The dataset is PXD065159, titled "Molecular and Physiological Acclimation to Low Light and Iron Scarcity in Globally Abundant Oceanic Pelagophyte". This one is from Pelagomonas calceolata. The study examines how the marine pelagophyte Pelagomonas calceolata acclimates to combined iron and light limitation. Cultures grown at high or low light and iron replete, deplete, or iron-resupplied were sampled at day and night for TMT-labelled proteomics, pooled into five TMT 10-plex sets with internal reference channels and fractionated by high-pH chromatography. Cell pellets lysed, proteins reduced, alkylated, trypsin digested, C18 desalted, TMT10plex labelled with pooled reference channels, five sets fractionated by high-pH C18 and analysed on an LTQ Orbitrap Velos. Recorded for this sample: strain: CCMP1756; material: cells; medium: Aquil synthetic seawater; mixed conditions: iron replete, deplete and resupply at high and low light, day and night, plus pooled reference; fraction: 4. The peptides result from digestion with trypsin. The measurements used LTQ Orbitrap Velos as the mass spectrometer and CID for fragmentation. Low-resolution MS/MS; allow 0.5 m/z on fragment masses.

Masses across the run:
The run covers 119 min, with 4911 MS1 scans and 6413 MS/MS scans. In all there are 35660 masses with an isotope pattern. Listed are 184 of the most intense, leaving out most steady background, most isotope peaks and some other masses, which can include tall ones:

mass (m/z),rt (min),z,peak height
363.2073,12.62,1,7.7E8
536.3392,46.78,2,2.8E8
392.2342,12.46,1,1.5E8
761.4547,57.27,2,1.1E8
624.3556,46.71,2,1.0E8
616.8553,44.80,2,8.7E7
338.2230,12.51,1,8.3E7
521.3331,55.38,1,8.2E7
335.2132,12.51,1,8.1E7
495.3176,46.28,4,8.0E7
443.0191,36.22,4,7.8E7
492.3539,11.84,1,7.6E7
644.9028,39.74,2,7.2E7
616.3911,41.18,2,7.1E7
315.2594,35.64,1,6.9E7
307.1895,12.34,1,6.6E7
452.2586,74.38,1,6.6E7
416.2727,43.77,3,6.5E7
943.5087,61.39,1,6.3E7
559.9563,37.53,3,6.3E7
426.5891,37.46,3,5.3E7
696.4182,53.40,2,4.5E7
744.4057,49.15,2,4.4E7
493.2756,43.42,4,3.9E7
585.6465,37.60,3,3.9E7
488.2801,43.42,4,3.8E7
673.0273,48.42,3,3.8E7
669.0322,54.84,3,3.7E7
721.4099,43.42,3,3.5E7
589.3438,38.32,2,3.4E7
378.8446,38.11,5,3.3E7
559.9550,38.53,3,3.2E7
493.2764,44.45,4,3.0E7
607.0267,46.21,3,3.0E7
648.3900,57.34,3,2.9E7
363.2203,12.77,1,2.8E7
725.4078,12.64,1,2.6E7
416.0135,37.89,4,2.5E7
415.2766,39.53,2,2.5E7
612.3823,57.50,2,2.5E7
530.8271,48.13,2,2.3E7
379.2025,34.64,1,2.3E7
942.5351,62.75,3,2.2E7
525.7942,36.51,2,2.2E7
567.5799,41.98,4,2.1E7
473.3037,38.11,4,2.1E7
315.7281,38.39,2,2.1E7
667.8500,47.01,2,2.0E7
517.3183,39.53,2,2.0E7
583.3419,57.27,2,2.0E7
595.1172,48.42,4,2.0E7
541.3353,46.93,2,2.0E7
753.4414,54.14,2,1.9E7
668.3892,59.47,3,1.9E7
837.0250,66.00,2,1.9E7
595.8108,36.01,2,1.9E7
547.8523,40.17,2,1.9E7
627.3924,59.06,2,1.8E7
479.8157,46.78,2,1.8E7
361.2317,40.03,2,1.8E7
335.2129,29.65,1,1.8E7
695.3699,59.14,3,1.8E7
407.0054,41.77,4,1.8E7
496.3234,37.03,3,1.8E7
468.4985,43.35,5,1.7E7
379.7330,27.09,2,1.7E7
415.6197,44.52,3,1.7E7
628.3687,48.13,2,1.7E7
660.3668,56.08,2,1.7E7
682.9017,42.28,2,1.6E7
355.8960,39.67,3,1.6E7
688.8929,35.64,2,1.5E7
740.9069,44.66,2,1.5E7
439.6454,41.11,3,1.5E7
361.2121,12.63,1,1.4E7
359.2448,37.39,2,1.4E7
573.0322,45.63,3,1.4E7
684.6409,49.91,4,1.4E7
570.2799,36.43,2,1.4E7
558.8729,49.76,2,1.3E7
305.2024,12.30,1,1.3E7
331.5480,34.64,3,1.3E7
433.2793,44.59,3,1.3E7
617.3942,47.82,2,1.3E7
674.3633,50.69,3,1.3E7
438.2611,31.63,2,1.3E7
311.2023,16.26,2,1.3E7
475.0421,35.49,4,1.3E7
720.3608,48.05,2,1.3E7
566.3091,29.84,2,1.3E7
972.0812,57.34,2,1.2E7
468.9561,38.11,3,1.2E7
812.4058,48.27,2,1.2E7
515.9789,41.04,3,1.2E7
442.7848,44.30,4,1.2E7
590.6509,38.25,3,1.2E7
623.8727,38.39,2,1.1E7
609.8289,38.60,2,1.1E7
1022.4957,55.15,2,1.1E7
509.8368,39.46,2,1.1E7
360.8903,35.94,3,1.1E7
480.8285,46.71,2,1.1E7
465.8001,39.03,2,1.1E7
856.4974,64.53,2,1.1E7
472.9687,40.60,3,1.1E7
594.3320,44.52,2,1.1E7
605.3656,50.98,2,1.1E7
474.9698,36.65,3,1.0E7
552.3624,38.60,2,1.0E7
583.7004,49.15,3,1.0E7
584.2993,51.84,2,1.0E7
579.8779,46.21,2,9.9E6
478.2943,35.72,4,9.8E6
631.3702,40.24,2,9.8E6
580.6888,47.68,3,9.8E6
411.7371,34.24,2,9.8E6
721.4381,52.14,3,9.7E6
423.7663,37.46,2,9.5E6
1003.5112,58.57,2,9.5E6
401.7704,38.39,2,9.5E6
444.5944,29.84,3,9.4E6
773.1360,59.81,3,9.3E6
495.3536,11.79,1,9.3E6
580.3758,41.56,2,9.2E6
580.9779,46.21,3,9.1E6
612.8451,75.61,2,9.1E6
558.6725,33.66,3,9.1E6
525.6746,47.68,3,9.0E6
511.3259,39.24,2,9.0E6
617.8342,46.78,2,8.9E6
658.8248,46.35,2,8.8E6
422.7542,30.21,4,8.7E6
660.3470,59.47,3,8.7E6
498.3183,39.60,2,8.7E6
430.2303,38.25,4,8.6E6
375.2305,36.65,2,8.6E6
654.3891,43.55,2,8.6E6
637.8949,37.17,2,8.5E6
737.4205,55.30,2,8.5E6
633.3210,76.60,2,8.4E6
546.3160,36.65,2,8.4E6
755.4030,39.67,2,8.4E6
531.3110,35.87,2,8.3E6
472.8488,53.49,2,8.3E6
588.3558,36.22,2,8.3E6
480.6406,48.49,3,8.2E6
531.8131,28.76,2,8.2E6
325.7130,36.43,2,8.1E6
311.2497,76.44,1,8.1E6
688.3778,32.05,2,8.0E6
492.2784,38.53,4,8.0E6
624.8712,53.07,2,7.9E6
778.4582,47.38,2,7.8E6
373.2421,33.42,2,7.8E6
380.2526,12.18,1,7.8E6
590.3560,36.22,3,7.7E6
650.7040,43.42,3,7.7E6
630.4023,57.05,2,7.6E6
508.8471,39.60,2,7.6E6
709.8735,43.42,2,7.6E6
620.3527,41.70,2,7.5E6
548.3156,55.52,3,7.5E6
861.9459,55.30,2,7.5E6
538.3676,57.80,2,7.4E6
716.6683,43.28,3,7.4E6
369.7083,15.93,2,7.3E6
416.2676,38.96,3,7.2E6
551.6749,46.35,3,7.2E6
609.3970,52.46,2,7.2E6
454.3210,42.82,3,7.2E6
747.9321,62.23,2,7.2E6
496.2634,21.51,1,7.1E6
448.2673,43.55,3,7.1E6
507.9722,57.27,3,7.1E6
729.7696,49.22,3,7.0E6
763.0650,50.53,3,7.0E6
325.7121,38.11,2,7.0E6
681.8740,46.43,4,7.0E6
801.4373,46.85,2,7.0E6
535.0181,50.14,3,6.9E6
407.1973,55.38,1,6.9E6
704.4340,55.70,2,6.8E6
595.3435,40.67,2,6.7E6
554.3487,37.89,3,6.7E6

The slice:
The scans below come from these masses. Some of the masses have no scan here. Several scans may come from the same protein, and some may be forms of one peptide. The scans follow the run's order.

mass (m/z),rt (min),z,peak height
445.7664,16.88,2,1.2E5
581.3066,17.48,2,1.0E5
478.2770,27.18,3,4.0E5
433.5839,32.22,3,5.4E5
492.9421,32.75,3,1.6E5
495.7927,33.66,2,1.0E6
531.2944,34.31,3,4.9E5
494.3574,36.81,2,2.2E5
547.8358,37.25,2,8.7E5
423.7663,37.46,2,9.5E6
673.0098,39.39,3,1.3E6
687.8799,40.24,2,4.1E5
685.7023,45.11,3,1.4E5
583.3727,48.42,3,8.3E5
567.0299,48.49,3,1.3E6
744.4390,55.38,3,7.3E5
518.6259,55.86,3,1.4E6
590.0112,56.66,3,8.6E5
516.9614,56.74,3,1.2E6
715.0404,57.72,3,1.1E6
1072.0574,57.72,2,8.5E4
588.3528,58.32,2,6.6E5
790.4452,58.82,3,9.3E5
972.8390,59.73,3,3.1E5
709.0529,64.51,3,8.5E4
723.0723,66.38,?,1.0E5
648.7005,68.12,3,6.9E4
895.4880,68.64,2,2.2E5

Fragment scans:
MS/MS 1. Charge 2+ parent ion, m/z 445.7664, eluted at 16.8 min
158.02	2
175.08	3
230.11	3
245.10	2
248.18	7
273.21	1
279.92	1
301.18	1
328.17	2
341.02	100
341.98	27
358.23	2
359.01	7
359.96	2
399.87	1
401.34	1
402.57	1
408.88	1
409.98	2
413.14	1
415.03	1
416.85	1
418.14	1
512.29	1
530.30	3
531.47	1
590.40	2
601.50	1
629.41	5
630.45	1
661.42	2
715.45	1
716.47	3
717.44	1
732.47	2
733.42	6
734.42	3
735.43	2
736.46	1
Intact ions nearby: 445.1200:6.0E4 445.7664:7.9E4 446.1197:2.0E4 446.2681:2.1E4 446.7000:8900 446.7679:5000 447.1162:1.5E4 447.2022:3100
Top candidate: [TMT6plex]-AGATVSR (prob. 70%)
Annotation:
m/z 175.08: y_1 +R
m/z 358.23: b_2 +[TMT6plex]-AG
m/z 530.30: b_4 +AT
m/z 629.41: b_5 +V
m/z 716.47: b_6 +S
m/z 531.47: b_4 iso1
m/z 630.45: b_5 iso1
m/z 717.44: b_6 iso1

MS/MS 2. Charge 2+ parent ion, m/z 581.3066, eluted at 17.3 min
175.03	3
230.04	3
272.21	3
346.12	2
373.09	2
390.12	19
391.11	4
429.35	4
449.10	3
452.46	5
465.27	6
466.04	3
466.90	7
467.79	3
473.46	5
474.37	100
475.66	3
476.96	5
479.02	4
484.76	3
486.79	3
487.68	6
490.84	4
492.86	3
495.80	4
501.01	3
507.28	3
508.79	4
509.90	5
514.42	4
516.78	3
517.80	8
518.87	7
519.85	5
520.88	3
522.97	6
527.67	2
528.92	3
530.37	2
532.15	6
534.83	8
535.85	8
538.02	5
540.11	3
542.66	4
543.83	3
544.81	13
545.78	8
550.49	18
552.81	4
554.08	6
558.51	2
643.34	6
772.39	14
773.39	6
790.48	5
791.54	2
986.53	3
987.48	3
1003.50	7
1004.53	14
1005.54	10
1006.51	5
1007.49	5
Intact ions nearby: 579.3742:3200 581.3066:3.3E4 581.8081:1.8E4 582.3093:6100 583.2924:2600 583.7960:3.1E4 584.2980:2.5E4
Top candidate: [Acetyl]-GDAK[TMT6plex]ETGGR (prob. 75%)
Annotation:
m/z 175.03: y_1 +R
m/z 390.12: y_4 +TGG
m/z 474.37: y_7++ +AK[TMT6plex]E
m/z 643.34: b_4
m/z 772.39: b_5 +E
m/z 391.11: y_4 iso1
m/z 773.39: b_5 iso1

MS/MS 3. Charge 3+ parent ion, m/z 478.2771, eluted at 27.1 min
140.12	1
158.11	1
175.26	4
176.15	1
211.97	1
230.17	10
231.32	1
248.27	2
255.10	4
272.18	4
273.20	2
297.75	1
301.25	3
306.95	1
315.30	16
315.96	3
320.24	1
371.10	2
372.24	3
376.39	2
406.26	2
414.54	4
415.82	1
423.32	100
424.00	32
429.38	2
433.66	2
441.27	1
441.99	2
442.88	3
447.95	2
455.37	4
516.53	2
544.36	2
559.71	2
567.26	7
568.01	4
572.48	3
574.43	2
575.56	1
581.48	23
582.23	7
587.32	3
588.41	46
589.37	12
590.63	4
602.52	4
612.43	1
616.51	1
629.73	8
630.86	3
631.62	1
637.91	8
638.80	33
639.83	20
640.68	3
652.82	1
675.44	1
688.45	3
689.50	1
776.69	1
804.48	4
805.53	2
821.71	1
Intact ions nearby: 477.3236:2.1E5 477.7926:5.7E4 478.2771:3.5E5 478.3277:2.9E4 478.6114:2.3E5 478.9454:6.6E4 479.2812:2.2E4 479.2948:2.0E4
Top candidate: [TMT6plex]-AATDSEK[TMT6plex]PR (prob. 99%)
Annotation:
m/z 175.26: y_1 +R
m/z 272.18: y_2 +P
m/z 423.32: y_5++ +SEK[TMT6plex]
m/z 301.25: b_1 +[TMT6plex]-A
m/z 372.24: b_2 +A
m/z 588.41: b_4 +TD
m/z 804.48: b_6 +SE
m/z 581.48: b_7++ +K[TMT6plex]
m/z 455.37: b_3-H2O
m/z 572.48: b_7-H2O++
m/z 315.30: y_3++ or y_6-H2O+++
m/z 629.73: y_3 or b_8++
m/z 589.37: b_4 iso1
m/z 805.53: b_6 iso1

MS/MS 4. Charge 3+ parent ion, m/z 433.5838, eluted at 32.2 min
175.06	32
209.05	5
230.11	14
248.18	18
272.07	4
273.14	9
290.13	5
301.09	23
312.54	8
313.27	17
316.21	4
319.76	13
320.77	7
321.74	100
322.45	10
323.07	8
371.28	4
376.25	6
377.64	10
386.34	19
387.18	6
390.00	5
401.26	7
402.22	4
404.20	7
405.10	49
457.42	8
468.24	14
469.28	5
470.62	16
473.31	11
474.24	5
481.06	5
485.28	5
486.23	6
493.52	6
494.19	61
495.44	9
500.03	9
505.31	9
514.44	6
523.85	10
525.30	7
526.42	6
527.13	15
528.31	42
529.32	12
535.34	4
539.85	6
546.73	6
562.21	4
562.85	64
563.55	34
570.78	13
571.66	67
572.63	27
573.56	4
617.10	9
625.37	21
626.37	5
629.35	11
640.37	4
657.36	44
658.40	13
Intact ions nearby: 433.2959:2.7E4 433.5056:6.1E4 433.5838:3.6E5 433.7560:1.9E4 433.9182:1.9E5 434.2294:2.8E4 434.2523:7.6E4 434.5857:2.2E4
Top candidate: [TMT6plex]-ALNEPVRDR (prob. 98%)
Annotation:
m/z 175.06: y_1 +R
m/z 290.13: y_2 +D
m/z 321.74: y_5++ +PVR
m/z 500.03: y_8++ +LNE
m/z 301.09: b_1 +[TMT6plex]-A
m/z 528.31: b_3 +LN
m/z 657.36: b_4 +E
m/z 505.31: b_7++ +PVR
m/z 562.85: b_8++ +D
m/z 272.07: y_2-H2O
m/z 386.34: y_6++ or a_2
m/z 529.32: b_3 iso1
m/z 658.40: b_4 iso1

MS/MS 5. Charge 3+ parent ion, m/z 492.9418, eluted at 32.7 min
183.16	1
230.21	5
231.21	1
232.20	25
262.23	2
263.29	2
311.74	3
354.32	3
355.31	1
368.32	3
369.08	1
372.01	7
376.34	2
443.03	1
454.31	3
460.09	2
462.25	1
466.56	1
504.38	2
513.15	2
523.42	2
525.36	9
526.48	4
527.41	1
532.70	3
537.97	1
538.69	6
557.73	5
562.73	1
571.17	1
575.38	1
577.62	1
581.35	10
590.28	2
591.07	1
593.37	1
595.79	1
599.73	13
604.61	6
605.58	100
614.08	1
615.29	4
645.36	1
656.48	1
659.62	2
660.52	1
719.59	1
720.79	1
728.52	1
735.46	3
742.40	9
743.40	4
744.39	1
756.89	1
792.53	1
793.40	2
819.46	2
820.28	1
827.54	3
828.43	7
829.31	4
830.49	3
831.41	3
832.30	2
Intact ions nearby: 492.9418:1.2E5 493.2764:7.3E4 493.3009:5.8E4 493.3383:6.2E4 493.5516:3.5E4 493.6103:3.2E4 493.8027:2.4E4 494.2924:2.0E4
Top candidate: [TMT6plex]-SHAPLPNQVER (prob. 45%)
Annotation:
m/z 742.40: y_6
m/z 372.01: y_6++
m/z 454.31: b_2 +[TMT6plex]-SH
m/z 525.36: b_3 +A
m/z 311.74: b_4++ +P
m/z 735.46: b_5 +L
m/z 368.32: b_5++
m/z 526.48: b_3 iso1
m/z 743.40: y_6 iso1

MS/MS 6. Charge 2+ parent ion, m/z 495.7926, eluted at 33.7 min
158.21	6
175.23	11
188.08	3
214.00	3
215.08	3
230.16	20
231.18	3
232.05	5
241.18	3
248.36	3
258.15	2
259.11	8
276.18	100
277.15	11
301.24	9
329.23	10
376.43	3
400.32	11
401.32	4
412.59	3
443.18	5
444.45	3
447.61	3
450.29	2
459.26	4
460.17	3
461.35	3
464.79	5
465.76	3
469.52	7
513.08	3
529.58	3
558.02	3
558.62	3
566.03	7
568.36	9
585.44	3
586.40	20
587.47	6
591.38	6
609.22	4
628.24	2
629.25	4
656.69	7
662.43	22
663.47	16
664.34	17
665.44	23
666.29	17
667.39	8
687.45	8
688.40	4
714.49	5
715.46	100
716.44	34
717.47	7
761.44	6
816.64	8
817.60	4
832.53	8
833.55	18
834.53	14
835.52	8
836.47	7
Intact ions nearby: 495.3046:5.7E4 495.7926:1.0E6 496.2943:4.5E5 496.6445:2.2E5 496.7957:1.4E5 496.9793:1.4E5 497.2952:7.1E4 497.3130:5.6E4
Top candidate: [TMT6plex]-VASVETR (prob. 45%)
Annotation:
m/z 175.23: y_1 +R
m/z 276.18: y_2 +T
m/z 591.38: y_5 +SVE
m/z 662.43: y_6 +A
m/z 329.23: b_1 +[TMT6plex]-V
m/z 400.32: b_2 +A
m/z 586.40: b_4 +SV
m/z 715.46: b_5 +E
m/z 816.64: b_6 +T
m/z 158.21: y_1-NH3
m/z 258.15: y_2-H2O
m/z 259.11: y_2-NH3
m/z 568.36: b_4-H2O
m/z 301.24: a_1
m/z 459.26: a_3
m/z 687.45: a_5
m/z 401.32: b_2 iso1
m/z 587.47: b_4 iso1
m/z 716.44: b_5 iso1
m/z 817.60: b_6 iso1

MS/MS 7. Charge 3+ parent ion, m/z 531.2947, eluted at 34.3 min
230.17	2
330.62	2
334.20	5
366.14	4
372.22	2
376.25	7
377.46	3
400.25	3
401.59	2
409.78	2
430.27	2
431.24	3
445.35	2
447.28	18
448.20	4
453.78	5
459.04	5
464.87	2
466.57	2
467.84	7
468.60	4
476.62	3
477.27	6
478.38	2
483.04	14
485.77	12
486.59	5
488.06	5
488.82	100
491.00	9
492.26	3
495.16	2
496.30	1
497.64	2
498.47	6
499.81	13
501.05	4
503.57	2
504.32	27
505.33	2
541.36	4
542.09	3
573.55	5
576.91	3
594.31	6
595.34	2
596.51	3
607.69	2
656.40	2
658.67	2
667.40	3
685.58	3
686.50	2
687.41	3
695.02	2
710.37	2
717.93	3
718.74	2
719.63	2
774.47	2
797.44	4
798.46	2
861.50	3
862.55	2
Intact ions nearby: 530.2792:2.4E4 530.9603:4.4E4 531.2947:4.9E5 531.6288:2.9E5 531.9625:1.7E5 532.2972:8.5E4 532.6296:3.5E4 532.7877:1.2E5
Top candidate: [TMT6plex]-GIIM[Oxidation]NSHM[Oxidation]AK[TMT6plex] (prob. 99%)
Annotation:
m/z 376.25: y_1 +K[TMT6plex]
m/z 447.28: y_2 +A
m/z 594.31: y_3 +M[Oxidation]
m/z 409.78: y_5++ +SH
m/z 400.25: b_2 +[TMT6plex]-GI
m/z 774.47: b_5 +IM[Oxidation]N
m/z 861.50: b_6 +S
m/z 499.81: b_7++ +H
m/z 491.00: b_7-H2O++
m/z 448.20: y_2 iso1
m/z 595.34: y_3 iso1
m/z 862.55: b_6 iso1

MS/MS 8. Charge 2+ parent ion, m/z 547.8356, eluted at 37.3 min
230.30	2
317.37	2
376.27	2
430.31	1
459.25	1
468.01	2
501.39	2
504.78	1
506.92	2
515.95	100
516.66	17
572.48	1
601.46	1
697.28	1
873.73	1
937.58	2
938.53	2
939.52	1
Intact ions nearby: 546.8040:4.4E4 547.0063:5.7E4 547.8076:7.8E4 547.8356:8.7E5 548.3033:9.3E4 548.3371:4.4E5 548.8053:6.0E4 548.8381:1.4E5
Top candidate: unassigned

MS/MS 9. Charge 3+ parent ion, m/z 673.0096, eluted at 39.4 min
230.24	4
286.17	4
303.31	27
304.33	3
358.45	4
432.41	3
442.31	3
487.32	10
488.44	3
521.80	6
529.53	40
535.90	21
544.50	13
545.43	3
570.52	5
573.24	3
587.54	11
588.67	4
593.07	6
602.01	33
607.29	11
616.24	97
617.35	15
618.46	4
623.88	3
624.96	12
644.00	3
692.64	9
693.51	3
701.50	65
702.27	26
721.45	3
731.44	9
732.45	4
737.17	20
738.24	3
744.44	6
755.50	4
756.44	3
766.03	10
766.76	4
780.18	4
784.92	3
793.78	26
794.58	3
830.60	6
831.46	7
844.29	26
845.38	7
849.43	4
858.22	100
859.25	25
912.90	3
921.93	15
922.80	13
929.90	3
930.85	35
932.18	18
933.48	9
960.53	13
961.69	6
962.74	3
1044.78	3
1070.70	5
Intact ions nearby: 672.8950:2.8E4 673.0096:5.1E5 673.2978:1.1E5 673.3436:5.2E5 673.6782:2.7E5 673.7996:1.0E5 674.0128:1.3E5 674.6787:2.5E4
Top candidate: [TMT6plex]-QEEQSEGRIDALEQR (prob. 99%)
Annotation:
m/z 303.31: y_2 +QR
m/z 731.44: y_6
m/z 844.29: y_7 +I
m/z 529.53: y_9++ +GR
m/z 766.03: y_13++
m/z 830.60: y_14++ +E
m/z 487.32: b_2 +[TMT6plex]-QE
m/z 744.44: b_4 +EQ
m/z 831.46: b_5 +S
m/z 960.53: b_6 +E
m/z 587.54: b_8++ +GR
m/z 644.00: b_9++ +I
m/z 737.17: b_11++ +DA
m/z 793.78: b_12++ +L
m/z 858.22: b_13++ +E
m/z 921.93: b_14++ +Q
m/z 286.17: y_2-NH3
m/z 616.24: y_5 or b_3
m/z 701.50: y_12++ or b_10++
m/z 488.44: b_2 iso1
m/z 732.45: y_6 iso1
m/z 845.38: y_7 iso1
m/z 961.69: b_6 iso1

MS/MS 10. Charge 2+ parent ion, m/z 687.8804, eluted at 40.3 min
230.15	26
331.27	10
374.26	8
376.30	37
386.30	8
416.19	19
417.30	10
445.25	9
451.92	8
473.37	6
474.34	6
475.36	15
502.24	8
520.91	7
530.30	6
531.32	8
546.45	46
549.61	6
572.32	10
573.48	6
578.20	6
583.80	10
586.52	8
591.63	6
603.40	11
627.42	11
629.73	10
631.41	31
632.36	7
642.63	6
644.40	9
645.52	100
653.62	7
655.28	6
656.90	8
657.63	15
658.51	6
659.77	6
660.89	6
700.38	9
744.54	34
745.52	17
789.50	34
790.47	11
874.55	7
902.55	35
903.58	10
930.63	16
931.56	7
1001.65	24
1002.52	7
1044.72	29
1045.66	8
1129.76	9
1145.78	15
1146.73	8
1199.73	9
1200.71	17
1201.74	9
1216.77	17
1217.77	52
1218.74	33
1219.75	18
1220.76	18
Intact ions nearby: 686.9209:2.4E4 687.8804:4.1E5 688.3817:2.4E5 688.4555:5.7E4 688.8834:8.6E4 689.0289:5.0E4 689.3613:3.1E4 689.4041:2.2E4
Top candidate: [TMT6plex]-TNGESALVGAAR (prob. 99%)
Annotation:
m/z 374.26: y_4
m/z 473.37: y_5 +V
m/z 586.52: y_6 +L
m/z 657.63: y_7 +A
m/z 744.54: y_8 +S
m/z 930.63: y_10 +GE
m/z 1044.72: y_11 +N
m/z 331.27: b_1 +[TMT6plex]-T
m/z 445.25: b_2 +N
m/z 502.24: b_3 +G
m/z 631.41: b_4 +E
m/z 789.50: b_6 +SA
m/z 902.55: b_7 +L
m/z 1001.65: b_8 +V
m/z 1129.76: b_10 +GA
m/z 1200.71: b_11 +A
m/z 700.38: b_5-H2O
m/z 474.34: a_3
m/z 603.40: a_4
m/z 874.55: a_7
m/z 632.36: b_4 iso1
m/z 658.51: y_7 iso1
m/z 745.52: y_8 iso1
m/z 790.47: b_6 iso1
m/z 903.58: b_7 iso1
m/z 931.56: y_10 iso1
m/z 1002.52: b_8 iso1
m/z 1045.66: y_11 iso1
m/z 1201.74: b_11 iso1

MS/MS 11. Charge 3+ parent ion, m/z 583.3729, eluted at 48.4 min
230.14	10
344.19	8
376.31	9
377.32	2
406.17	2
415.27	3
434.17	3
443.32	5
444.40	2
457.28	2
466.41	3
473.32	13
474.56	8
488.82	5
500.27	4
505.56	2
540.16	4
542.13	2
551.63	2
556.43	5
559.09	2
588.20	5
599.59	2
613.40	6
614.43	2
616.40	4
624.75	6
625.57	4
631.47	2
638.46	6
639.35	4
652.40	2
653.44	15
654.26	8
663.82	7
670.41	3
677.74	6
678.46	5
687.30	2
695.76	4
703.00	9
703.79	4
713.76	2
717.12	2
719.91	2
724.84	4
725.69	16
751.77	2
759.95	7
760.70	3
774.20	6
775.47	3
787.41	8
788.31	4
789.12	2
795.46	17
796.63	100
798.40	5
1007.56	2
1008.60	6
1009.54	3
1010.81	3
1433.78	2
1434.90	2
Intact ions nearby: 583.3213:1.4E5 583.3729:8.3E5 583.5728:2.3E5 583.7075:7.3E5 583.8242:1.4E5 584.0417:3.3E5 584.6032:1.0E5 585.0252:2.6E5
Top candidate: [TMT6plex]-NVGLGFK[TMT6plex]TPK[TMT6plex] (prob. 99%)
Annotation:
m/z 376.31: y_1 +K[TMT6plex]
m/z 473.32: y_2 +P
m/z 466.41: y_4++ +K[TMT6plex]T
m/z 653.44: y_8++
m/z 703.00: y_9++ +V
m/z 344.19: b_1 +[TMT6plex]-N
m/z 443.32: b_2 +V
m/z 500.27: b_3 +G
m/z 613.40: b_4 +L
m/z 670.41: b_5 +G
m/z 638.46: b_8++ +FK[TMT6plex]T
m/z 556.43: y_3-H2O
m/z 652.40: b_5-H2O
m/z 415.27: a_2
m/z 377.32: y_1 iso1
m/z 444.40: b_2 iso1
m/z 614.43: b_4 iso1

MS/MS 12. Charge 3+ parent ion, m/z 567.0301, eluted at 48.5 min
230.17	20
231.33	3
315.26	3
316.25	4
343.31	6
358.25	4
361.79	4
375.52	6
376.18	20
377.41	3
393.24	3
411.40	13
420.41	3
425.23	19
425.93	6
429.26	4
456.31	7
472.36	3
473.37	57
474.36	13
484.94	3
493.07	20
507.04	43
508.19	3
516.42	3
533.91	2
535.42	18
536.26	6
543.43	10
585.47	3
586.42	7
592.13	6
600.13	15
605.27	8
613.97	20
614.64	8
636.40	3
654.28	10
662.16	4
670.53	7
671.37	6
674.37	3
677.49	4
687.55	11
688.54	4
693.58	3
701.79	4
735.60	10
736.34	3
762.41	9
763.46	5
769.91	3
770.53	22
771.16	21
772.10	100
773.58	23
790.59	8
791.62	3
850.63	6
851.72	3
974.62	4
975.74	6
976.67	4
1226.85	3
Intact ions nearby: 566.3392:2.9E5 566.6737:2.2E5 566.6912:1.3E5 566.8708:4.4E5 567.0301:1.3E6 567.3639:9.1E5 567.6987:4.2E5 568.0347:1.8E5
Top candidate: [TMT6plex]-YK[TMT6plex]VYTLPK[TMT6plex] (prob. 99%)
Annotation:
m/z 376.18: y_1 +K[TMT6plex]
m/z 473.37: y_2 +P
m/z 586.42: y_3 +L
m/z 687.55: y_4 +T
m/z 850.63: y_5 +Y
m/z 654.28: y_7++ +K[TMT6plex]V
m/z 393.24: b_1 +[TMT6plex]-Y
m/z 425.23: b_3++ +K[TMT6plex]V
m/z 507.04: b_4++ +Y
m/z 1226.85: b_6 +TL
m/z 613.97: b_6++
m/z 456.31: y_2-NH3
m/z 474.36: y_2 iso1
m/z 688.54: y_4 iso1
m/z 851.72: y_5 iso1

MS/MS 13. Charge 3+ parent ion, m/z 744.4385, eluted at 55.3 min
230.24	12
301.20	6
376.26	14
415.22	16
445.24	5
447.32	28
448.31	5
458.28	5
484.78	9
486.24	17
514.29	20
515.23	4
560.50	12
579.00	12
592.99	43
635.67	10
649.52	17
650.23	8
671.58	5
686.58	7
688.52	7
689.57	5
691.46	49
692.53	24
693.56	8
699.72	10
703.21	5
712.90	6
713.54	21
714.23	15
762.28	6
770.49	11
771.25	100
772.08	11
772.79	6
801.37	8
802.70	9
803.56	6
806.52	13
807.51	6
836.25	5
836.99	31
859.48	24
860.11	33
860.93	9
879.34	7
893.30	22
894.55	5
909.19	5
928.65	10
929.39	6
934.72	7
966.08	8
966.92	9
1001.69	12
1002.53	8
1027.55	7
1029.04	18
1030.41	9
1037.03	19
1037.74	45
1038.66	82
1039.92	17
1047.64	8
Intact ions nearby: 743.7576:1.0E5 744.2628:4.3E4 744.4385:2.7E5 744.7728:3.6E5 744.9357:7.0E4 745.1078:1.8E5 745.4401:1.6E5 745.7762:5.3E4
Top candidate: [TMT6plex]-ANVPK[TMT6plex]SELQDMIAK[TMT6plex] (prob. 99%)
Annotation:
m/z 376.26: y_1 +K[TMT6plex]
m/z 447.32: y_2 +A
m/z 560.50: y_3 +I
m/z 691.46: y_4 +M
m/z 806.52: y_5 +D
m/z 1047.64: y_7 +LQ
m/z 859.48: y_11++
m/z 909.19: y_12++ +V
m/z 966.08: y_13++ +N
m/z 301.20: b_1 +[TMT6plex]-A
m/z 415.22: b_2 +N
m/z 514.29: b_3 +V
m/z 484.78: b_5++ +PK[TMT6plex]
m/z 592.99: b_7++ +SE
m/z 649.52: b_8++ +L
m/z 713.54: b_9++ +Q
m/z 771.25: b_10++ +D
m/z 893.30: b_12++ +MI
m/z 928.65: b_13++ +A
m/z 1037.74: b_6-H2O
m/z 1038.66: b_6-NH3
m/z 486.24: a_3
m/z 448.31: y_2 iso1
m/z 515.23: b_3 iso1
m/z 692.53: y_4 iso1
m/z 807.51: y_5 iso1

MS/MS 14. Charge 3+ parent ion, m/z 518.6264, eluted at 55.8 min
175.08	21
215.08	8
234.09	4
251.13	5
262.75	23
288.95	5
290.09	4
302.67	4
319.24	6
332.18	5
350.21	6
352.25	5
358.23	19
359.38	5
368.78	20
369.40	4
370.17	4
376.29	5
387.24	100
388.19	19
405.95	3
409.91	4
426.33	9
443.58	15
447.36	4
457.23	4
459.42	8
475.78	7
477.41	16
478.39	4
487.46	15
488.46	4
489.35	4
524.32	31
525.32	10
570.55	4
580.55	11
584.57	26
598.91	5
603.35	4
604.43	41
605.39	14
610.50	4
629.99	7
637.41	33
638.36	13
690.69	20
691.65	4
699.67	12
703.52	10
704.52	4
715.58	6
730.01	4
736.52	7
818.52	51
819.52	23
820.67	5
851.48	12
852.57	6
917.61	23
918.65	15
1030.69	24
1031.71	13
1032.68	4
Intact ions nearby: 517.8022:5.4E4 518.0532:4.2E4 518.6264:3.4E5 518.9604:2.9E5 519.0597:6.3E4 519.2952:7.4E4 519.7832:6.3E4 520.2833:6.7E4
Top candidate: [TMT6plex]-QFVVDVLHPDR (prob. 99%)
Annotation:
m/z 175.08: y_1 +R
m/z 387.24: y_3 +PD
m/z 524.32: y_4 +H
m/z 262.75: y_4++
m/z 637.41: y_5 +L
m/z 319.24: y_5++
m/z 736.52: y_6 +V
m/z 368.78: y_6++
m/z 851.48: y_7 +D
m/z 426.33: y_7++
m/z 475.78: y_8++ +V
m/z 598.91: y_10++ +FV
m/z 358.23: b_1 +[TMT6plex]-Q
m/z 604.43: b_3 +FV
m/z 703.52: b_4 +V
m/z 818.52: b_5 +D
m/z 409.91: b_5++
m/z 917.61: b_6 +V
m/z 459.42: b_6++
m/z 1030.69: b_7 +L
m/z 584.57: b_8++ +H
m/z 690.69: b_10++ +PD
m/z 477.41: a_2
m/z 359.38: b_1 iso1
m/z 388.19: y_3 iso1
m/z 605.39: b_3 iso1
m/z 638.36: y_5 iso1
m/z 704.52: b_4 iso1
m/z 819.52: b_5 iso1
m/z 852.57: y_7 iso1
m/z 918.65: b_6 iso1
m/z 1031.71: b_7 iso1

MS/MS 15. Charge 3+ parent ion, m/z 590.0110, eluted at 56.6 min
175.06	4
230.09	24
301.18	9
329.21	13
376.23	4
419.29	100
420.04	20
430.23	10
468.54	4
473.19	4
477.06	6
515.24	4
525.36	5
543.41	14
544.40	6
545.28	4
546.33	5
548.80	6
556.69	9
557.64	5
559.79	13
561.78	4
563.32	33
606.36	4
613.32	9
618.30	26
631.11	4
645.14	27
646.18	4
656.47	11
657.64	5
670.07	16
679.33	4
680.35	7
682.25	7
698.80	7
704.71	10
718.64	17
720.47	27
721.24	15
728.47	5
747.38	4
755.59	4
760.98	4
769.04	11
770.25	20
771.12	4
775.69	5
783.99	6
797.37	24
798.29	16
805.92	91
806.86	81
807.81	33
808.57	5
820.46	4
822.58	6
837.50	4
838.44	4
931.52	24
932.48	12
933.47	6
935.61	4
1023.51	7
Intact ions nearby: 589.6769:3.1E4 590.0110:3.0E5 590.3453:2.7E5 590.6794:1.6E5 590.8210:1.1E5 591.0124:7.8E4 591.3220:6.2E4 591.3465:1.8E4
Top candidate: [TMT6plex]-VTILC[Carbamidomethyl]DK[TMT6plex]FTGR (prob. 99%)
Annotation:
m/z 175.06: y_1 +R
m/z 837.50: y_5
m/z 419.29: y_5++
m/z 556.69: y_7++ +C[Carbamidomethyl]D
m/z 613.32: y_8++ +L
m/z 670.07: y_9++ +I
m/z 720.47: y_10++ +T
m/z 329.21: b_1 +[TMT6plex]-V
m/z 430.23: b_2 +T
m/z 543.41: b_3 +I
m/z 656.47: b_4 +L
m/z 931.52: b_6 +C[Carbamidomethyl]D
m/z 645.14: b_7++ +K[TMT6plex]
m/z 718.64: b_8++ +F
m/z 769.04: b_9++ +T
m/z 797.37: b_10++ +G
m/z 820.46: y_5-NH3
m/z 525.36: b_3-H2O
m/z 301.18: a_1
m/z 544.40: b_3 iso1
m/z 657.64: b_4 iso1
m/z 932.48: b_6 iso1

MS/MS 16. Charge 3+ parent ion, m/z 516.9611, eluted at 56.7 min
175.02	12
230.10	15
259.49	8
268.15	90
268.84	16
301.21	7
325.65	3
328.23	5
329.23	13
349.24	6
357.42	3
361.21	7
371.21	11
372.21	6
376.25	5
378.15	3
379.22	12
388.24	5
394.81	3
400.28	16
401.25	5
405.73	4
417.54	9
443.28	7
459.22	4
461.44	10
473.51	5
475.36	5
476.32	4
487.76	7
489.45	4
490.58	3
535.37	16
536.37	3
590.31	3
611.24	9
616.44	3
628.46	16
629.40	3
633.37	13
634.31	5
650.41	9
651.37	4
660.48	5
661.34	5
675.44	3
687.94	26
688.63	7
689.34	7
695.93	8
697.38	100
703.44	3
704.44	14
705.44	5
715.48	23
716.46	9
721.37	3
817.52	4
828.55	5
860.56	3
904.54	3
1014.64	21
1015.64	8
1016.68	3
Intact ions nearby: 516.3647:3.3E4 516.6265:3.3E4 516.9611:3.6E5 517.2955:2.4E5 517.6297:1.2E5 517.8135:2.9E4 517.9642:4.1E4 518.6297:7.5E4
Top candidate: [TMT6plex]-VADISLADFGRR (prob. 99%)
Annotation:
m/z 388.24: y_3 +GRR
m/z 535.37: y_4 +F
m/z 268.15: y_4++
m/z 650.41: y_5 +D
m/z 721.37: y_6 +A
m/z 361.21: y_6++
m/z 461.44: y_8++ +SL
m/z 611.24: y_11++ +ADI
m/z 329.23: b_1 +[TMT6plex]-V
m/z 400.28: b_2 +A
m/z 628.46: b_4 +DI
m/z 715.48: b_5 +S
m/z 828.55: b_6 +L
m/z 1014.64: b_8 +AD
m/z 687.94: b_11++ +FGR
m/z 371.21: y_3-NH3
m/z 633.37: y_5-NH3
m/z 703.44: y_6-H2O
m/z 704.44: y_6-NH3
m/z 817.52: y_7-NH3
m/z 904.54: y_8-NH3
m/z 697.38: b_5-H2O
m/z 401.25: b_2 iso1
m/z 536.37: y_4 iso1
m/z 629.40: b_4 iso1
m/z 634.31: y_5-NH3 iso1
m/z 651.37: y_5 iso1
m/z 705.44: y_6-NH3 iso1
m/z 716.46: b_5 iso1
m/z 1015.64: b_8 iso1

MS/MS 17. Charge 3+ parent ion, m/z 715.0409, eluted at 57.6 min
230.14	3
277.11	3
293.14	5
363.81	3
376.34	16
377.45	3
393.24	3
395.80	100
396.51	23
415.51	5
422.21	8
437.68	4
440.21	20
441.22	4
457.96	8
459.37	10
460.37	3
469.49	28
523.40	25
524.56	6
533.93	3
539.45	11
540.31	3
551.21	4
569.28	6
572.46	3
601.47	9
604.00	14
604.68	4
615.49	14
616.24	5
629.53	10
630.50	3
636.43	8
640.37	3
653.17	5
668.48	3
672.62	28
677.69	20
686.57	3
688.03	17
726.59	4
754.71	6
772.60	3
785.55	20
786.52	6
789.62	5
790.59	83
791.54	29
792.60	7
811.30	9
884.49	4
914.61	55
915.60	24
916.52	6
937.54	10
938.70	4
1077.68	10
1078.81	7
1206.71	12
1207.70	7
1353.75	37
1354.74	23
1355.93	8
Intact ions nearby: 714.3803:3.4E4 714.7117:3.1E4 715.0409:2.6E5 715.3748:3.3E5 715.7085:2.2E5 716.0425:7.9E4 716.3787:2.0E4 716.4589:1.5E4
Top candidate: [TMT6plex]-EIELAEYEM[Oxidation]PGLM[Oxidation]K[TMT6plex] (prob. 99%)
Annotation:
m/z 376.34: y_1 +K[TMT6plex]
m/z 523.40: y_2 +M[Oxidation]
m/z 636.43: y_3 +L
m/z 790.59: y_5 +PG
m/z 395.80: y_5++
m/z 937.54: y_6 +M[Oxidation]
m/z 469.49: y_6++
m/z 533.93: y_7++ +E
m/z 615.49: y_8++ +Y
m/z 601.47: b_3 +[TMT6plex]-EIE
m/z 785.55: b_5 +LA
m/z 914.61: b_6 +E
m/z 1077.68: b_7 +Y
m/z 539.45: b_7++
m/z 1206.71: b_8 +E
m/z 604.00: b_8++
m/z 1353.75: b_9 +M[Oxidation]
m/z 677.69: b_9++
m/z 811.30: b_12++ +PGL
m/z 668.48: b_9-H2O++
m/z 686.57: a_4
m/z 377.45: y_1 iso1
m/z 524.56: y_2 iso1
m/z 786.52: b_5 iso1
m/z 791.54: y_5 iso1
m/z 915.60: b_6 iso1
m/z 938.70: y_6 iso1
m/z 1078.81: b_7 iso1
m/z 1207.70: b_8 iso1
m/z 1354.74: b_9 iso1

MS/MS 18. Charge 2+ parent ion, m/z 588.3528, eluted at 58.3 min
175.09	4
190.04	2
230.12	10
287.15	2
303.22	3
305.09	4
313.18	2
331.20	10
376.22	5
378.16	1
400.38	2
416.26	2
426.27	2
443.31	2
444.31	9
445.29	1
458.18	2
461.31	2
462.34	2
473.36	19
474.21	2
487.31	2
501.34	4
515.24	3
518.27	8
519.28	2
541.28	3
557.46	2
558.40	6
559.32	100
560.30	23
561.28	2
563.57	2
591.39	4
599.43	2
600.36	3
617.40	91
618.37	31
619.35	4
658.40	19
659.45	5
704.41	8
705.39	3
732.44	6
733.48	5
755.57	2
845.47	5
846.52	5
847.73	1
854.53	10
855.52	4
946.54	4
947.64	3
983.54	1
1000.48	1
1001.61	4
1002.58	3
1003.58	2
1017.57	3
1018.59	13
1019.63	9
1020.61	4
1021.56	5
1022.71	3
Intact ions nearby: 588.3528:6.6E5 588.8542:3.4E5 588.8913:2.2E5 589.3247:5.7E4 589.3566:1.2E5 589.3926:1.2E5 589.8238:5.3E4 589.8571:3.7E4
Top candidate: [TMT6plex]-TLDVPVFR (prob. 99%)
Annotation:
m/z 175.09: y_1 +R
m/z 518.27: y_4 +PVF
m/z 617.40: y_5 +V
m/z 732.44: y_6 +D
m/z 845.47: y_7 +L
m/z 331.20: b_1 +[TMT6plex]-T
m/z 444.31: b_2 +L
m/z 559.32: b_3 +D
m/z 658.40: b_4 +V
m/z 854.53: b_6 +PV
m/z 1001.61: b_7 +F
m/z 305.09: y_2-NH3
m/z 501.34: y_4-NH3
m/z 600.36: y_5-NH3
m/z 426.27: b_2-H2O
m/z 541.28: b_3-H2O
m/z 983.54: b_7-H2O
m/z 303.22: a_1
m/z 416.26: a_2
m/z 445.29: b_2 iso1
m/z 519.28: y_4 iso1
m/z 560.30: b_3 iso1
m/z 618.37: y_5 iso1
m/z 659.45: b_4 iso1
m/z 855.52: b_6 iso1
m/z 1002.58: b_7 iso1

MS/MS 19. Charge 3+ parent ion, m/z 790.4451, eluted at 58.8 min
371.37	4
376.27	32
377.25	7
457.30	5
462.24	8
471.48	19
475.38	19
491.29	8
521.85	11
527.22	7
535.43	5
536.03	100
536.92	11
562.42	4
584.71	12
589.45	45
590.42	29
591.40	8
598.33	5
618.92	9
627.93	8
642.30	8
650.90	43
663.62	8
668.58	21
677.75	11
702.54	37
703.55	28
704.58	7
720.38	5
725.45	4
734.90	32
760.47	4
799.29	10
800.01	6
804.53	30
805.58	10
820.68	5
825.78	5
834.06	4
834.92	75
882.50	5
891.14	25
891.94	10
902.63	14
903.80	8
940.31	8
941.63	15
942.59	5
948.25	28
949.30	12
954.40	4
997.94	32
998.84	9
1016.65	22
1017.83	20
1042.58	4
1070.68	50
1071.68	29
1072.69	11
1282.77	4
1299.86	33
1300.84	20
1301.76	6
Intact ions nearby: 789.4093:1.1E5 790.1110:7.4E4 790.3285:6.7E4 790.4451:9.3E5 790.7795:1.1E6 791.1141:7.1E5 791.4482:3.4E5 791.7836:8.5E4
Top candidate: [TMT6plex]-FNVLTHEPSVNEALNVK[TMT6plex] (prob. 99%)
Annotation:
m/z 376.27: y_1 +K[TMT6plex]
m/z 475.38: y_2 +V
m/z 589.45: y_3 +N
m/z 702.54: y_4 +L
m/z 902.63: y_6 +EA
m/z 1016.65: y_7 +N
m/z 1299.86: y_10 +PSV
m/z 834.06: y_13++ +THE
m/z 940.31: y_15++ +VL
m/z 491.29: b_2 +[TMT6plex]-FN
m/z 804.53: b_5 +VLT
m/z 941.63: b_6 +H
m/z 471.48: b_6++
m/z 1070.68: b_7 +E
m/z 536.03: b_7++
m/z 584.71: b_8++ +P
m/z 627.93: b_9++ +S
m/z 677.75: b_10++ +V
m/z 799.29: b_12++ +NE
m/z 834.92: b_13++ +A
m/z 948.25: b_15++ +LN
m/z 997.94: b_16++ +V
m/z 1282.77: y_10-NH3
m/z 618.92: b_9-H2O++
m/z 668.58: b_10-H2O++
m/z 725.45: b_11-H2O++
m/z 562.42: a_3
m/z 805.58: b_5 iso1
m/z 903.80: y_6 iso1
m/z 942.59: b_6 iso1
m/z 1071.68: b_7 iso1
m/z 1300.84: y_10 iso1

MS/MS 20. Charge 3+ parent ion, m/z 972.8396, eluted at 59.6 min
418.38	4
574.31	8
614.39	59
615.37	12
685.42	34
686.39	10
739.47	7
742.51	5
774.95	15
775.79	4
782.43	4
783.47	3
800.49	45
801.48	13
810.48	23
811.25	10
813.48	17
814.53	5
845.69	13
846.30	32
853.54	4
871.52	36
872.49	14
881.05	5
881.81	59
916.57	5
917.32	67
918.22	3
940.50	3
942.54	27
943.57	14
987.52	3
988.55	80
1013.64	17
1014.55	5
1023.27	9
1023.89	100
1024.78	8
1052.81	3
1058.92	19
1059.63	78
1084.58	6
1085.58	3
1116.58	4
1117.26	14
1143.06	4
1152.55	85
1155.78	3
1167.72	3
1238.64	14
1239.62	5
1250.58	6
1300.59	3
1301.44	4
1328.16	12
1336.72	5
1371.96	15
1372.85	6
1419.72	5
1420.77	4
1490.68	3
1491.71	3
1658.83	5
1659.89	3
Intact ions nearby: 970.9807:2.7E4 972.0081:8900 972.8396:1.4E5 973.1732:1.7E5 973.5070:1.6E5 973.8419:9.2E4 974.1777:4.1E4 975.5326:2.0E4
Top candidate: [TMT6plex]-TDGAPAAPAADAPAAAAAAAAAAADAPVTAAR (prob. 90%)
Annotation:
m/z 614.39: y_6
m/z 685.42: y_7 +A
m/z 800.49: y_8 +D
m/z 871.52: y_9 +A
m/z 942.54: y_10 +A
m/z 1013.64: y_11 +A
m/z 1084.58: y_12 +A
m/z 1155.78: y_13 +A
m/z 1052.81: y_25++
m/z 574.31: b_4
m/z 742.51: b_6 +PA
m/z 813.48: b_7 +A
m/z 1167.72: b_11
m/z 1238.64: b_12 +A
m/z 774.95: b_16++
m/z 810.48: b_17++ +A
m/z 846.30: b_18++ +A
m/z 881.81: b_19++ +A
m/z 917.32: b_20++ +A
m/z 1023.89: b_23++ +AAA
m/z 1058.92: b_24++ +A
m/z 1116.58: b_25++ +D
m/z 1152.55: b_26++ +A
m/z 1371.96: b_31++
m/z 853.54: y_9-H2O
m/z 615.37: y_6 iso1
m/z 686.39: y_7 iso1
m/z 801.48: y_8 iso1
m/z 814.53: b_7 iso1
m/z 872.49: y_9 iso1
m/z 943.57: y_10 iso1
m/z 1085.58: y_12 iso1
m/z 1239.62: b_12 iso1

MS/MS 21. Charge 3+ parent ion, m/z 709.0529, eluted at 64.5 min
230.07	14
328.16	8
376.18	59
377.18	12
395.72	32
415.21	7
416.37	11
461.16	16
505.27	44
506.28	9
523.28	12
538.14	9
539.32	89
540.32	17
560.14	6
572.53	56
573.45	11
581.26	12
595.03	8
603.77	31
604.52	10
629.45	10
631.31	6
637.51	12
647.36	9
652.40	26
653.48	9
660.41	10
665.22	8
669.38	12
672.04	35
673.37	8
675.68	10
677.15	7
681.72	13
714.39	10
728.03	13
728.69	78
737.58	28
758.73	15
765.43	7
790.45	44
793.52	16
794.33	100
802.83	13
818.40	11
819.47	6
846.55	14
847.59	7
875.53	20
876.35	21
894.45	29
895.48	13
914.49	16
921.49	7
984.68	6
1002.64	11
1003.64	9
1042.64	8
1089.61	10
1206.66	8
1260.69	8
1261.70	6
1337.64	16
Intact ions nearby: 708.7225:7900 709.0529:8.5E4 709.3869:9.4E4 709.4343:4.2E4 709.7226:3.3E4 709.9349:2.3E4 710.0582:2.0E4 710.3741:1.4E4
Top candidate: [TMT6plex]-QGTPTPMMAESLLYK[TMT6plex] (prob. 90%)
Annotation:
m/z 376.18: y_1 +K[TMT6plex]
m/z 539.32: y_2 +Y
m/z 652.40: y_3 +L
m/z 765.43: y_4 +L
m/z 415.21: b_2 +[TMT6plex]-QG
m/z 714.39: b_5 +TPT
m/z 572.53: b_9++
m/z 637.51: b_10++ +E
m/z 737.58: b_12++ +SL
m/z 672.04: b_11-H2O++
m/z 728.69: b_12-H2O++
m/z 794.33: b_13++ or b_6-NH3
m/z 875.53: b_14++ or y_14-H2O++
m/z 377.18: y_1 iso1
m/z 540.32: y_2 iso1
m/z 653.48: y_3 iso1

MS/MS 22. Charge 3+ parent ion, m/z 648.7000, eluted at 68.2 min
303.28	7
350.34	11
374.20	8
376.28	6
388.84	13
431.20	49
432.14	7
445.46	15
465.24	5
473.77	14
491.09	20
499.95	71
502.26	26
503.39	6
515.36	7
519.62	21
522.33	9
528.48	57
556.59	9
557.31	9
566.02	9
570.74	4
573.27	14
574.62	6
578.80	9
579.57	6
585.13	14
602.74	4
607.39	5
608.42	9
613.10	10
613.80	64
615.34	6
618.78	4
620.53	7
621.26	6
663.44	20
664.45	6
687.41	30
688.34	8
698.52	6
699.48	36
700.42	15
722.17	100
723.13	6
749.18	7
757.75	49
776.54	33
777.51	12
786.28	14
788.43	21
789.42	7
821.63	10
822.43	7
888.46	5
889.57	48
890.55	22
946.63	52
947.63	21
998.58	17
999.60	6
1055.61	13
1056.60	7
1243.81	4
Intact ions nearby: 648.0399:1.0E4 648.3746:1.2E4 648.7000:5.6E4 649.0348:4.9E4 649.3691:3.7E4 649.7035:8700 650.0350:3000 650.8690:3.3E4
Top candidate: [TMT6plex]-TAFNLLGPLTNAAGAQR (prob. 99%)
Annotation:
m/z 374.20: y_3 +AQR
m/z 431.20: y_4 +G
m/z 502.26: y_5 +A
m/z 573.27: y_6 +A
m/z 687.41: y_7 +N
m/z 788.43: y_8 +T
m/z 998.58: y_10 +PL
m/z 499.95: y_10++
m/z 1055.61: y_11 +G
m/z 528.48: y_11++
m/z 585.13: y_12++ +L
m/z 698.52: y_14++ +NL
m/z 663.44: b_4
m/z 776.54: b_5 +L
m/z 388.84: b_5++
m/z 889.57: b_6 +L
m/z 445.46: b_6++
m/z 946.63: b_7 +G
m/z 473.77: b_7++
m/z 522.33: b_8++ +P
m/z 578.80: b_9++ +L
m/z 722.17: b_12++ +TNA
m/z 757.75: b_13++ +A
m/z 786.28: b_14++ +G
m/z 821.63: b_15++ +A
m/z 620.53: b_10-H2O++
m/z 432.14: y_4 iso1
m/z 503.39: y_5 iso1
m/z 664.45: b_4 iso1
m/z 688.34: y_7 iso1
m/z 777.51: b_5 iso1
m/z 789.42: y_8 iso1
m/z 890.55: b_6 iso1
m/z 947.63: b_7 iso1
m/z 999.60: y_10 iso1
m/z 1056.60: y_11 iso1

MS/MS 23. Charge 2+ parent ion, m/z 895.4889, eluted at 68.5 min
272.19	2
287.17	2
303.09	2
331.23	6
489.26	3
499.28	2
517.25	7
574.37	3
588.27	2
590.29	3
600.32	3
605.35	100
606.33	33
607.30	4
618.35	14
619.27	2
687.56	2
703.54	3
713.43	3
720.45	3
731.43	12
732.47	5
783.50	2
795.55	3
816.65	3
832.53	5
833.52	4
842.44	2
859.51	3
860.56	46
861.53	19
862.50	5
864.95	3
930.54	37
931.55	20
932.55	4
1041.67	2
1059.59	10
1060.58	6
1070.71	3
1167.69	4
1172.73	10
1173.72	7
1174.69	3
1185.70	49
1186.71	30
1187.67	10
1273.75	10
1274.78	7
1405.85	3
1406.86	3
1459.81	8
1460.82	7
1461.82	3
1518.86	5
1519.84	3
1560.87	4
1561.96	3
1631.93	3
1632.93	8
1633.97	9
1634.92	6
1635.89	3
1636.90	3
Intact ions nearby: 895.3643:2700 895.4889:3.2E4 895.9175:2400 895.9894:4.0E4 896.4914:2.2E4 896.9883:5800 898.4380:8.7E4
Top candidate: [TMT6plex]-TWTLEPLDYGLPR (prob. 99%)
Annotation:
m/z 272.19: y_2 +PR
m/z 605.35: y_5 +YGL
m/z 720.45: y_6 +D
m/z 930.54: y_8 +PL
m/z 1059.59: y_9 +E
m/z 1172.73: y_10 +L
m/z 1273.75: y_11 +T
m/z 1459.81: y_12 +W
m/z 331.23: b_1 +[TMT6plex]-T
m/z 517.25: b_2 +W
m/z 618.35: b_3 +T
m/z 731.43: b_4 +L
m/z 860.56: b_5 +E
m/z 1070.71: b_7 +PL
m/z 1185.70: b_8 +D
m/z 1405.85: b_10 +YG
m/z 1518.86: b_11 +L
m/z 588.27: y_5-NH3
m/z 1041.67: y_9-H2O
m/z 499.28: b_2-H2O
m/z 600.32: b_3-H2O
m/z 713.43: b_4-H2O
m/z 842.44: b_5-H2O
m/z 1167.69: b_8-H2O
m/z 489.26: a_2
m/z 590.29: a_3
m/z 703.54: a_4
m/z 832.53: a_5
m/z 606.33: y_5 iso1
m/z 619.27: b_3 iso1
m/z 732.47: b_4 iso1
m/z 861.53: b_5 iso1
m/z 931.55: y_8 iso1
m/z 1060.58: y_9 iso1
m/z 1173.72: y_10 iso1
m/z 1186.71: b_8 iso1
m/z 1274.78: y_11 iso1
m/z 1406.86: b_10 iso1
m/z 1460.82: y_12 iso1
m/z 1519.84: b_11 iso1

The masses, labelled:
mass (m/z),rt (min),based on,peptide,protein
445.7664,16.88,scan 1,[TMT6plex]-AGATVSR (uncertain),"Uncharacterized protein (A0A8J2X435), if the peptide is right"
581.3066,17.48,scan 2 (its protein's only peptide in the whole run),[Acetyl]-GDAK[TMT6plex]ETGGR (uncertain),"Uncharacterized protein (A0A8J2WDX2), if the peptide is right (rests on one peptide)"
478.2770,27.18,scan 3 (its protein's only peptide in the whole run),[TMT6plex]-AATDSEK[TMT6plex]PR,Protein phosphatase inhibitor 2 (A0A8J2SPS7) (rests on one peptide)
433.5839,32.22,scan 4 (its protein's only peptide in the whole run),[TMT6plex]-ALNEPVRDR,60S ribosomal protein L12 (A0A6U1JTJ0) (rests on one peptide)
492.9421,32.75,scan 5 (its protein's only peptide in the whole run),[TMT6plex]-SHAPLPNQVER (only a guess),"ABC transporter domain-containing protein (A0A8J2SF73), if the peptide is right (rests on one peptide)"
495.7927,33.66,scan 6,[TMT6plex]-VASVETR (only a guess),"L-type lectin-like domain-containing protein (A0A8J2WUK2), if the peptide is right"
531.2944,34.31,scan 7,[TMT6plex]-GIIM[Oxidation]NSHM[Oxidation]AK[TMT6plex],Adenosylhomocysteinase (A0A7S3ZVV0)
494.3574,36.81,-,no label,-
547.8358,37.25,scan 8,no label,-
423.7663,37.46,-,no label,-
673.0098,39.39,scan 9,[TMT6plex]-QEEQSEGRIDALEQR,L-type lectin-like domain-containing protein (A0A8J2WUK2)
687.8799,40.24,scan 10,[TMT6plex]-TNGESALVGAAR,Uncharacterized protein (A0A8J2X435)
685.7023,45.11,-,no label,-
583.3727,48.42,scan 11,[TMT6plex]-NVGLGFK[TMT6plex]TPK[TMT6plex],Small ribosomal subunit protein uS17 N-terminal domain-containing protein (A0A6S8T3U0)
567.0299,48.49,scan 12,[TMT6plex]-YK[TMT6plex]VYTLPK[TMT6plex],Adenosylhomocysteinase (A0A7S3ZVV0)
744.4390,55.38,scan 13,[TMT6plex]-ANVPK[TMT6plex]SELQDMIAK[TMT6plex],40S ribosomal protein S24 (A0A8J2WEF7)
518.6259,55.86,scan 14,[TMT6plex]-QFVVDVLHPDR,40S ribosomal protein S24 (A0A8J2WEF7)
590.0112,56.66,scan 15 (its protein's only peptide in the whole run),[TMT6plex]-VTILC[Carbamidomethyl]DK[TMT6plex]FTGR,RRM domain-containing protein (A0A7S4E7M2) (rests on one peptide)
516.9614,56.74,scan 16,[TMT6plex]-VADISLADFGRR,Adenosylhomocysteinase (A0A7S3ZVV0)
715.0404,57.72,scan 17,[TMT6plex]-EIELAEYEM[Oxidation]PGLM[Oxidation]K[TMT6plex],Adenosylhomocysteinase (A0A7S3ZVV0)
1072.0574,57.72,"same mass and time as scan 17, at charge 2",[TMT6plex]-EIELAEYEM[Oxidation]PGLM[Oxidation]K[TMT6plex],Adenosylhomocysteinase (A0A7S3ZVV0)
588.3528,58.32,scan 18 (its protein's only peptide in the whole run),[TMT6plex]-TLDVPVFR,Peripheral subunit-binding (PSBD) domain-containing protein (A0A8J2S8M5) (rests on one peptide)
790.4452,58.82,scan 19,[TMT6plex]-FNVLTHEPSVNEALNVK[TMT6plex],Small ribosomal subunit protein uS17 N-terminal domain-containing protein (A0A6S8T3U0)
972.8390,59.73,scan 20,[TMT6plex]-TDGAPAAPAADAPAAAAAAAAAAADAPVTAAR,L-type lectin-like domain-containing protein (A0A8J2WUK2)
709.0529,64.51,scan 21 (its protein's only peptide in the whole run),[TMT6plex]-QGTPTPMMAESLLYK[TMT6plex],dolichyl-diphosphooligosaccharide--protein glycotransferase (A0A8J2X4T0) (rests on one peptide)
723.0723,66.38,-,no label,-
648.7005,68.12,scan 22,[TMT6plex]-TAFNLLGPLTNAAGAQR,anthranilate phosphoribosyltransferase (A0A7S4ECN4)
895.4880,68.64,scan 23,[TMT6plex]-TWTLEPLDYGLPR,anthranilate phosphoribosyltransferase (A0A7S4ECN4)

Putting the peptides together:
- Scans 7, 12, 16 and 17: 4 peptides of Adenosylhomocysteinase (PCAL00307_LOCUS10889, A0A7S3ZVV0). These scans cover residues 8-33, 326-335 and 434-441 of its 485 residues.
- Scans 9 and 20: 2 peptides of L-type lectin-like domain-containing protein (PECAL_2P19680, A0A8J2WUK2). These scans cover residues 252-283 and 326-340 of its 425 residues. Scan 6 may belong here too.
- Scans 11 and 19: 2 peptides of Small ribosomal subunit protein uS17 N-terminal domain-containing protein (PCAL00307_LOCUS7682, A0A6S8T3U0). These scans cover residues 42-51 and 143-159 of its 165 residues.
- Scans 13 and 14: 2 peptides of 40S ribosomal protein S24 (PECAL_1P15430, A0A8J2WEF7). These scans cover residues 20-44 of its 147 residues.
- Scans 22 and 23: 2 peptides of anthranilate phosphoribosyltransferase (PCAL00307_LOCUS19287, A0A7S4ECN4). These scans cover residues 214-230 and 290-302 of its 397 residues.